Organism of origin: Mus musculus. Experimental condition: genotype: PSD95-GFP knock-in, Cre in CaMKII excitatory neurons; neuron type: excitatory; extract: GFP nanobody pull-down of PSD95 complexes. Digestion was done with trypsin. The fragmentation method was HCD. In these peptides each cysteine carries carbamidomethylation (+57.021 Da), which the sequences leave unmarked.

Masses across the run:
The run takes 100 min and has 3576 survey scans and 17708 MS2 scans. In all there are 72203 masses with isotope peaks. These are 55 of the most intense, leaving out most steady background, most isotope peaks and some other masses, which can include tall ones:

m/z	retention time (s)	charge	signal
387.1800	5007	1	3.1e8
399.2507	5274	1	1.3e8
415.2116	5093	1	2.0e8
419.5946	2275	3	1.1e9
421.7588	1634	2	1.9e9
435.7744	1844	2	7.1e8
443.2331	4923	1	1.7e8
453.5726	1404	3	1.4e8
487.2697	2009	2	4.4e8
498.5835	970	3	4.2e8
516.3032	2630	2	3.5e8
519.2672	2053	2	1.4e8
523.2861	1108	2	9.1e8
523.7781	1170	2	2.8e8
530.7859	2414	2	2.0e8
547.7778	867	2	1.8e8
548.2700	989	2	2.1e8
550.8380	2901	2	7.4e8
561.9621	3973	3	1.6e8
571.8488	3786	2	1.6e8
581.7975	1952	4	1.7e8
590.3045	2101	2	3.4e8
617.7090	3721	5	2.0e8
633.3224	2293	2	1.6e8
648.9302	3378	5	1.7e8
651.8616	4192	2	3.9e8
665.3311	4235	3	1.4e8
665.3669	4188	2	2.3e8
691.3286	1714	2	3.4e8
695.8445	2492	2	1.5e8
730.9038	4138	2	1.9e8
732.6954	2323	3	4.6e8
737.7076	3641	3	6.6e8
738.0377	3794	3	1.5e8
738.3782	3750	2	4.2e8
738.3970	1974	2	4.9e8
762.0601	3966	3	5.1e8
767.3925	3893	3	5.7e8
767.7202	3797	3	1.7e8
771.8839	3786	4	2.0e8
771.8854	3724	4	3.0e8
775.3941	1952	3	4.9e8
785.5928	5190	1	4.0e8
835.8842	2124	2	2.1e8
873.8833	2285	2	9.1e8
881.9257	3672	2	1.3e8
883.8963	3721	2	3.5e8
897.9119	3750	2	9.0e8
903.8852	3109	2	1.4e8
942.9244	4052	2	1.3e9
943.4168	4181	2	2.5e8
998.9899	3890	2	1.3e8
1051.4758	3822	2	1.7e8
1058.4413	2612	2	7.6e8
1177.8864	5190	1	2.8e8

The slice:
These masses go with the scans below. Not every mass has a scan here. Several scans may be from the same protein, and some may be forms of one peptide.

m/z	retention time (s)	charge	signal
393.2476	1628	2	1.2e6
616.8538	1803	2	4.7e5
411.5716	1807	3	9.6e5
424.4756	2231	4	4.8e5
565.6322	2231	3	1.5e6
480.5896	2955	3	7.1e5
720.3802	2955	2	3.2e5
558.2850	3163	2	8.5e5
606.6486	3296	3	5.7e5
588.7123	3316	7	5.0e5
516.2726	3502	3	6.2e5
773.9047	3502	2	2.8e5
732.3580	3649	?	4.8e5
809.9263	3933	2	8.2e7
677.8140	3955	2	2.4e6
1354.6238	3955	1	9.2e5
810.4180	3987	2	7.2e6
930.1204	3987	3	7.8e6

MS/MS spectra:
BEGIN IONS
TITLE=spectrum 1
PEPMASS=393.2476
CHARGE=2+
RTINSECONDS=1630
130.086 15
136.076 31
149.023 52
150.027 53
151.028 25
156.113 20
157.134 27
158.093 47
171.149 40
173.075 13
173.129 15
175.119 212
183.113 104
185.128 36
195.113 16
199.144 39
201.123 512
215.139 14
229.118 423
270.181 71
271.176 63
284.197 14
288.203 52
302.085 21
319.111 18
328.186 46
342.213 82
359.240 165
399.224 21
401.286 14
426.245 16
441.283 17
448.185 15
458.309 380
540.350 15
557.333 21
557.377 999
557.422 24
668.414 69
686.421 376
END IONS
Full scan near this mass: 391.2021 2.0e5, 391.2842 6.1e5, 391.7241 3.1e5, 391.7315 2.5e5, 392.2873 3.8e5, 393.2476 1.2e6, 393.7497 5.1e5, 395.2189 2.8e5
Peak assignments:
y1+ 175.12
y2+ 288.20
y3+ 359.24
y4+ 458.31
y5+ 557.38
y6+ 686.42
b2+ 229.12
b3+ 328.19
y1-NH3+ 158.09
y2-NH3+ 271.18
y3-NH3+ 342.21
y4-NH3+ 441.28
y5-NH3+ 540.35
y6-H2O+ 668.41
a2+ 201.12
int. AL-CO 157.13
int. VV-CO 171.15
int. AL 185.13
int. VV 199.14
int. VVA 270.18
int. VAL 284.20
int. EVVA 399.22
First choice: VEVVALR
Estimated probability: 0.40
Other candidates: EVVVALR (0.35)
Two adjacent residues could be the other way round.

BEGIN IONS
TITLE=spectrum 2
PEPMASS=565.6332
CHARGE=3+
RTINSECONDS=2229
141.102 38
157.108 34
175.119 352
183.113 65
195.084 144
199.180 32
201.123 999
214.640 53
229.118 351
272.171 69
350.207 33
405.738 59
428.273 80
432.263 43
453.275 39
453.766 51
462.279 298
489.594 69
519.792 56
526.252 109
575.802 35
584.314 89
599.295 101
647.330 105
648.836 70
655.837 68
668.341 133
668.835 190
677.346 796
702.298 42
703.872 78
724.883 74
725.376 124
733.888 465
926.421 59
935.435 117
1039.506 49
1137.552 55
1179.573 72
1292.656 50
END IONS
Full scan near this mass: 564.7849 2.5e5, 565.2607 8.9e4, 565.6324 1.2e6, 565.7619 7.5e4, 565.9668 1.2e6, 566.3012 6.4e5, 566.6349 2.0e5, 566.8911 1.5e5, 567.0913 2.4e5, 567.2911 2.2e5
Peak assignments:
y1+ 175.12
y3+ 428.27
y3++ 214.64
y6++ 405.74
y7++ 462.28
y8++ 519.79
y9++ 584.31
y10++ 648.84
y11++ 677.35
y12++ 733.89
y12+++ 489.59
b2+ 229.12
y1-H2O+ 157.11
y7-H2O++ 453.28
y7-NH3++ 453.77
y9-NH3++ 575.80
y11-H2O++ 668.34
y11-NH3++ 668.84
y12-H2O++ 724.88
y12-NH3++ 725.38
a2+ 201.12
First choice: DLLGEEDIPREPRR
Estimated probability: 0.99
Other candidates: nothing close
From: Disks large homolog 4 (Dlg4, Q62108)

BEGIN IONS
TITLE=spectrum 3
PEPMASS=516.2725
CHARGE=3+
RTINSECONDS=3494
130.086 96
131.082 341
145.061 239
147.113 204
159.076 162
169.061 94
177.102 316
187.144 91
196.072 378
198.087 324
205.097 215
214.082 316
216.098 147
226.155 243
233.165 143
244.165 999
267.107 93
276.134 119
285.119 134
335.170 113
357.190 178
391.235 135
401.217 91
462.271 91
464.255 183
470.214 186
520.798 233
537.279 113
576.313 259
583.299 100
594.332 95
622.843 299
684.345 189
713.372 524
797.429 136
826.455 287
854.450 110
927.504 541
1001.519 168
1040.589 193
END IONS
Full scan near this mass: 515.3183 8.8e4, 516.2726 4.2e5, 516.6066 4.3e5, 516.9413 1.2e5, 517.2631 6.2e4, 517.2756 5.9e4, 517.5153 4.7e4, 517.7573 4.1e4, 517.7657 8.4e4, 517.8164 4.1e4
Peak assignments:
y1+ 147.11
y2+ 244.17
y3+ 391.24
y4+ 462.27
y5+ 576.31
y6+ 713.37
y6++ 357.19
y7+ 826.46
y8+ 927.50
y8++ 464.26
y9+ 1040.59
y9++ 520.80
y10++ 594.33
y11++ 622.84
b2+ 145.06
y1-NH3+ 130.09
y2-H2O+ 226.16
b3-H2O+ 214.08
b4-H2O+ 285.12
int. SA-CO 131.08
int. SA 159.08
int. GF-CO 177.10
int. SAG-H2O 198.09
int. GF 205.10
int. SAG 216.10
int. AGF 276.13
int. HNAF 470.21
First choice: GSSAGFLTLHNAFPK
Estimated probability: 0.99
Other candidates: nothing close
From: Voltage-dependent calcium channel gamma-8 subunit (Cacng8, Q8VHW2)

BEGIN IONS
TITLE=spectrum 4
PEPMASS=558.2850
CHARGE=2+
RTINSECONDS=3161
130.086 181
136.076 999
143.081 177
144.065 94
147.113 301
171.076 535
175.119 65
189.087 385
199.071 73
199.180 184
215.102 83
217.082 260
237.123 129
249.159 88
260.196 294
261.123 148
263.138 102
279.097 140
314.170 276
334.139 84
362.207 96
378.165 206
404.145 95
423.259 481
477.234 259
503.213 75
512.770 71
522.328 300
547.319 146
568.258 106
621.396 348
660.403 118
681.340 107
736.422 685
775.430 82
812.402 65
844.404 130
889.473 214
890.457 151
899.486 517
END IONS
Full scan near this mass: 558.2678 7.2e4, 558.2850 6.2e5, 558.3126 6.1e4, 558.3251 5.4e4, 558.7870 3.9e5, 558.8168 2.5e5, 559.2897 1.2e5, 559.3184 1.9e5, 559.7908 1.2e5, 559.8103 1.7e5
Peak assignments:
y1+ 147.11
y2+ 260.20
y3+ 423.26
y4+ 522.33
y5+ 621.40
y6+ 736.42
y7+ 899.49
b2+ 217.08
y1-NH3+ 130.09
b2-H2O+ 199.07
a2+ 189.09
int. DV 215.10
int. VY 263.14
int. YD 279.10
int. DVV 314.17
int. VVY 362.21
int. YDV 378.17
int. YDVV 477.23
immonium Y 136.08
First choice: N(deam)TYDVVYLK
Estimated probability: 0.95
Other candidates: nothing close
From: Disks large homolog 4 (Dlg4, Q62108)

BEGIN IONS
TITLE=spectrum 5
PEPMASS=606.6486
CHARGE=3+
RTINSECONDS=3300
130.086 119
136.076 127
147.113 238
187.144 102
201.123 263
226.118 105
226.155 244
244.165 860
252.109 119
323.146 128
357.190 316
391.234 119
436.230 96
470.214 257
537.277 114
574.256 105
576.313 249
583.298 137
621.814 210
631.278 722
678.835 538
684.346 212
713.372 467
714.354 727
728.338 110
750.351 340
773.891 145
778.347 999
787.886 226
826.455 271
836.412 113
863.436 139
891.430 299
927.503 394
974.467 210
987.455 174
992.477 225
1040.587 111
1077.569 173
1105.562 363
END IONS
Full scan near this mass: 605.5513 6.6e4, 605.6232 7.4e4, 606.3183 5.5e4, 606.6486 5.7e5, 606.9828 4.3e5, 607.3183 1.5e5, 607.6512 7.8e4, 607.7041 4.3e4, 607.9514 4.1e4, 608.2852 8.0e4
Relative to scan 3, the neutral mass is about 271.13 Da heavier. Shared peaks include that scan's y2+, y3+, y5+, y6+, y6++, y7+, y8+ and y9+.
Peak assignments:
y1+ 147.11
y2+ 244.17
y3+ 391.23
y5+ 576.31
y6+ 713.37
y6++ 357.19
y7+ 826.46
y8+ 927.50
y9+ 1040.59
b6+ 574.26
b7+ 631.28
b8+ 778.35
b9+ 891.43
b10+ 992.48
b11+ 1105.56
b12++ 621.81
b13++ 678.84
b14++ 714.35
b15++ 787.89
b16++ 836.41
y1-NH3+ 130.09
y2-H2O+ 226.16
b10-H2O+ 974.47
a8+ 750.35
a9+ 863.44
a11+ 1077.57
int. HN 252.11
int. HNA 323.15
int. LHNA 436.23
int. HNAF 470.21
First choice: DRGSSAGFLTLHNAFPK
Estimated probability: 0.99
Other candidates: nothing close
From: Voltage-dependent calcium channel gamma-8 subunit (Cacng8, Q8VHW2)

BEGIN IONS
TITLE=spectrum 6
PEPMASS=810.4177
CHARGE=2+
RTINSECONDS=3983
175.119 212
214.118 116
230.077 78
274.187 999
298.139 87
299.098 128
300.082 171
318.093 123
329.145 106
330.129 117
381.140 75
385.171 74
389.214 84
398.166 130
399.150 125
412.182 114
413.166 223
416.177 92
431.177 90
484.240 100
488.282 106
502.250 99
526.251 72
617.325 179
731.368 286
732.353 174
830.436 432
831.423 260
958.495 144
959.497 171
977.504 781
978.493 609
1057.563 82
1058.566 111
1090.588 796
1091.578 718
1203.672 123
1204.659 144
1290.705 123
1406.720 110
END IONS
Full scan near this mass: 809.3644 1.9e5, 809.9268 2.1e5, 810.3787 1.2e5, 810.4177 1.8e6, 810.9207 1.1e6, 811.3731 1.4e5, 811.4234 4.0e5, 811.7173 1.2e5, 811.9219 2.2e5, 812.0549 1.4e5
Peak assignments:
y1+ 175.12
y2+ 274.19
y3+ 389.21
y4+ 488.28
y5+ 617.33
y6+ 732.35
y7+ 831.42
y8+ 978.49
y9+ 1091.58
y10+ 1204.66
y12+ 1406.72
b2+ 214.12
b3+ 329.15
b4+ 416.18
b4-H2O+ 398.17
b4-NH3+ 399.15
int. ND 230.08
First choice: VNDSILFVN(deam)EVDVR
Estimated probability: 0.75
Other candidates: nothing close
From: Disks large homolog 4 (Dlg4, Q62108), if the peptide is right

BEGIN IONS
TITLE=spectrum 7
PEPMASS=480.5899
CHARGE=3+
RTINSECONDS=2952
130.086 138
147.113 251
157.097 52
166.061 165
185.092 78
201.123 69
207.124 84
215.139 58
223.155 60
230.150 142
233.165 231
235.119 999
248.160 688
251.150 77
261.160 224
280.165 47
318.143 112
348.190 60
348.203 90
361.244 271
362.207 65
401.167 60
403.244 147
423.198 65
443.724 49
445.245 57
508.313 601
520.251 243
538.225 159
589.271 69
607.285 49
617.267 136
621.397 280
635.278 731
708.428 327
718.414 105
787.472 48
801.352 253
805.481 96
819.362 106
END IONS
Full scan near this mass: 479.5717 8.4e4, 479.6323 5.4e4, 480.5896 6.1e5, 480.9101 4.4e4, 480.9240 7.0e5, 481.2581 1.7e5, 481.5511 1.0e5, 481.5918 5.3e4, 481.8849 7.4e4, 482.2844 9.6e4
Peak assignments:
y1+ 147.11
y2+ 248.16
y3+ 361.24
y4+ 508.31
y5+ 621.40
y6+ 708.43
y7+ 805.48
y7++ 403.24
b2+ 235.12
b3+ 348.20
b5+ 520.25
b6+ 635.28
b6++ 318.14
b8+ 819.36
y1-NH3+ 130.09
y2-H2O+ 230.15
y7-H2O+ 787.47
b6-H2O+ 617.27
b8-H2O+ 801.35
a2+ 207.12
a6+ 607.29
int. PS-CO 157.10
int. PS 185.09
int. SI 201.12
int. IT 215.14
int. HI-CO 223.16
int. IF-CO 233.17
int. HI 251.15
int. IF 261.16
int. SIF 348.19
int. FIT 362.21
int. IGDD 401.17
int. HIGD 423.20
int. PSIF 445.25
First choice: PHIGDDPSIFITK
Estimated probability: 0.99
Other candidates: nothing close
From: Disks large homolog 4 (Dlg4, Q62108)

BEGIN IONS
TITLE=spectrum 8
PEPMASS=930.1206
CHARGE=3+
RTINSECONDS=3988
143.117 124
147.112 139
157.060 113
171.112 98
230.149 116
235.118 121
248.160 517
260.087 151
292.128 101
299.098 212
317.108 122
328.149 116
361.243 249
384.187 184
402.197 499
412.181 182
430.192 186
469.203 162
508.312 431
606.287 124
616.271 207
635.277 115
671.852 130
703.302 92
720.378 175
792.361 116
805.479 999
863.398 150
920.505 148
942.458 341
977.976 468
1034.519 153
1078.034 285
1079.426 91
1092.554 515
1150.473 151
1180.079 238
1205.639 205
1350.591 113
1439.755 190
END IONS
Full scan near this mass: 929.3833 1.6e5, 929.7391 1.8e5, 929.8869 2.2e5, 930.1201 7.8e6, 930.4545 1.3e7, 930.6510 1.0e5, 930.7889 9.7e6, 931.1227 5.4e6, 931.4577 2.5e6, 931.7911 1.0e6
Against scan 7, the neutral mass is about 1348.59 Da heavier. Shared peaks include that scan's y1+, y2+, y3+, y4+ and y7+.
Peak assignments:
y1+ 147.11
y2+ 248.16
y3+ 361.24
y4+ 508.31
y7+ 805.48
y8+ 920.51
y10+ 1092.55
y11+ 1205.64
y12++ 671.85
y13+ 1439.76
y13++ 720.38
y18++ 942.46
y19++ 977.98
y20++ 1034.52
y21++ 1078.03
y23++ 1180.08
b3+ 260.09
b4+ 317.11
b5+ 430.19
b17++ 792.36
y2-H2O+ 230.15
b4-H2O+ 299.10
b5-H2O+ 412.18
b6-H2O+ 469.20
b7-H2O+ 616.27
b8-H2O+ 703.30
a5+ 402.20
int. GL-CO 143.12
int. GL 171.11
int. PH 235.12
int. GFS 292.13
int. PHIGDD 635.28
First choice: GN(deam)SGLGFSIAGGTDNPHIGDDPSIFITK
Estimated probability: 0.95
Other candidates: nothing close
From: Disks large homolog 4 (Dlg4, Q62108)

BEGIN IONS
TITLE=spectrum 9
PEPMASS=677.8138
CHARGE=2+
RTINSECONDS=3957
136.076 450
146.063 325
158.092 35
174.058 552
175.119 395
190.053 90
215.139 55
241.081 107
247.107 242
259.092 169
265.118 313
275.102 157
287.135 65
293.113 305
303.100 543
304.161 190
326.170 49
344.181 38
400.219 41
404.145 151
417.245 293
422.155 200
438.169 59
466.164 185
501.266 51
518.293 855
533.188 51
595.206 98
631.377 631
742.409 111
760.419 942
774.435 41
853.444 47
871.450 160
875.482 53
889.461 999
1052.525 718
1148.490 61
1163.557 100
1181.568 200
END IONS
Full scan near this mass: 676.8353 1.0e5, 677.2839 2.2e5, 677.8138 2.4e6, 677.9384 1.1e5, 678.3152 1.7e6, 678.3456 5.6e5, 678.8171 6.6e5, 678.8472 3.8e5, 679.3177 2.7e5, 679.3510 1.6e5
Peak assignments:
y1+ 175.12
y2+ 304.16
y3+ 417.25
y4+ 518.29
y5+ 631.38
y6+ 760.42
y7+ 889.46
y8+ 1052.53
y9+ 1181.57
b1+ 174.06
b2+ 303.10
b3+ 466.16
b4+ 595.21
y1-NH3+ 158.09
y2-NH3+ 287.14
y3-NH3+ 400.22
y4-NH3+ 501.27
y6-H2O+ 742.41
y7-H2O+ 871.45
y9-H2O+ 1163.56
a1+ 146.06
a2+ 275.10
a3+ 438.17
int. IT 215.14
int. EE-H2O 241.08
int. EE 259.09
int. EY-CO 265.12
int. EY 293.11
int. EIT-H2O 326.17
int. EIT 344.18
int. EYE-H2O 404.15
int. EYE 422.16
immonium Y 136.08
First choice: (ac)-MEYEEITLER
Estimated probability: 0.99
Other candidates: nothing close
From: Disks large homolog 4 (Dlg4, Q62108)

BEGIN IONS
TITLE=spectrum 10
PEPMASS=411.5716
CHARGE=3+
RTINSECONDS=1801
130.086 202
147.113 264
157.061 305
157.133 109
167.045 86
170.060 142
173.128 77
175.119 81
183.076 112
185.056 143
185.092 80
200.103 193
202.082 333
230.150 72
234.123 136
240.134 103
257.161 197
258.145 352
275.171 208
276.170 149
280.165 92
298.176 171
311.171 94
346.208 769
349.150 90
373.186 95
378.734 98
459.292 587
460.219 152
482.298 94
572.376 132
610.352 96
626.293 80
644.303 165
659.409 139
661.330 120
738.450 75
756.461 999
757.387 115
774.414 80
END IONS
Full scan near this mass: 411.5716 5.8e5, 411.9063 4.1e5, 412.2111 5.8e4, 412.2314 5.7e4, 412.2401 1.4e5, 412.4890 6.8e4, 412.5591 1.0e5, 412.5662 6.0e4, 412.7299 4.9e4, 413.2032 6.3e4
Peak assignments:
y1+ 147.11
y2+ 275.17
y3+ 346.21
y4+ 459.29
y4++ 230.15
y5+ 572.38
y6+ 659.41
y7+ 756.46
y7++ 378.73
b2+ 202.08
b3+ 349.15
b6+ 661.33
b7+ 774.41
y1-NH3+ 130.09
y2-H2O+ 257.16
y2-NH3+ 258.15
y7-H2O+ 738.45
b2-NH3+ 185.06
b4-NH3+ 460.22
b6-NH3+ 644.30
b7-NH3+ 757.39
int. PS 185.09
int. AQ 200.10
int. FK 276.17
int. PSL-H2O 280.17
int. PSL 298.18
int. PSLLA 482.30
int. PSLLAQ 610.35
First choice: SNFKPSLLAQK
Estimated probability: 0.99
Other candidates: nothing close
From: AP-2 complex subunit mu (Ap2m1, P84091)

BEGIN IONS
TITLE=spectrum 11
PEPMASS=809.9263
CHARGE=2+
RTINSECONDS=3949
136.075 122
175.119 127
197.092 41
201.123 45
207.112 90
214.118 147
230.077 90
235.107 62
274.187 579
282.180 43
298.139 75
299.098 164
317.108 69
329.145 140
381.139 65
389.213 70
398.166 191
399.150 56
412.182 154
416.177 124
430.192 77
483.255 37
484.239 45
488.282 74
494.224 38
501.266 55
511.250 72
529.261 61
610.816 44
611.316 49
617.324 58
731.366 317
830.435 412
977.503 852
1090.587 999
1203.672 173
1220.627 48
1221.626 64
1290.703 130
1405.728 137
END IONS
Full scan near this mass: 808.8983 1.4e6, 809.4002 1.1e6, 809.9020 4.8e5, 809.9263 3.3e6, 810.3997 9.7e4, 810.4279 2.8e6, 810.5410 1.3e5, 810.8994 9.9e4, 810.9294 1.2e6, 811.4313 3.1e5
Peak assignments:
y1+ 175.12
y2+ 274.19
y3+ 389.21
y4+ 488.28
y5+ 617.32
y6+ 731.37
y7+ 830.44
y8+ 977.50
y9+ 1090.59
y10+ 1203.67
y11+ 1290.70
y12+ 1405.73
b2+ 214.12
b3+ 329.15
b4+ 416.18
b5+ 529.26
b2-NH3+ 197.09
b4-H2O+ 398.17
b4-NH3+ 399.15
b5-H2O+ 511.25
a5+ 501.27
int. SI 201.12
int. ND 230.08
int. NDS-H2O 299.10
int. NDS 317.11
int. NDSI 430.19
First choice: VNDSILFVNEVDVR
Estimated probability: 0.99
Other candidates: nothing close
From: Disks large homolog 4 (Dlg4, Q62108)

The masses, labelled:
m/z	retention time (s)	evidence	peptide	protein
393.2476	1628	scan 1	VEVVALR (only a guess)	-
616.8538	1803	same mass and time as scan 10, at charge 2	SNFKPSLLAQK	Ap2m1
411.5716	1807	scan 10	SNFKPSLLAQK	Ap2m1
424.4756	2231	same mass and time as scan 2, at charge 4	DLLGEEDIPREPRR	Dlg4
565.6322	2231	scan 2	DLLGEEDIPREPRR	Dlg4
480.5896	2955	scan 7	PHIGDDPSIFITK	Dlg4
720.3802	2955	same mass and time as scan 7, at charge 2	PHIGDDPSIFITK	Dlg4
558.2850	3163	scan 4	N(deam)TYDVVYLK	Dlg4
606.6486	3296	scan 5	DRGSSAGFLTLHNAFPK	Cacng8
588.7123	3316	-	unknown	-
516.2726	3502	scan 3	GSSAGFLTLHNAFPK	Cacng8
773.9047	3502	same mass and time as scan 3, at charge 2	GSSAGFLTLHNAFPK	Cacng8
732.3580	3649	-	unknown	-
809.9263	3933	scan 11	VNDSILFVNEVDVR	Dlg4
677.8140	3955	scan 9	(ac)-MEYEEITLER	Dlg4
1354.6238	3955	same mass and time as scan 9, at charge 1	(ac)-MEYEEITLER	Dlg4
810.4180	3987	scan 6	VNDSILFVN(deam)EVDVR (uncertain)	Dlg4, if the peptide is right
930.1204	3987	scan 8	GN(deam)SGLGFSIAGGTDNPHIGDDPSIFITK	Dlg4

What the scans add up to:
- Scans 2, 4, 7, 8, 9 and 11: 6 peptides of Disks large homolog 4 (Dlg4, Q62108). These scans cover residues 61-98, 113-126, 234-242 and 300-313 of its 724 residues. Scan 6 may belong here too.
- Scans 3 and 5: 2 peptides of Voltage-dependent calcium channel gamma-8 subunit (Cacng8, Q8VHW2). These scans cover residues 354-370 of its 423 residues.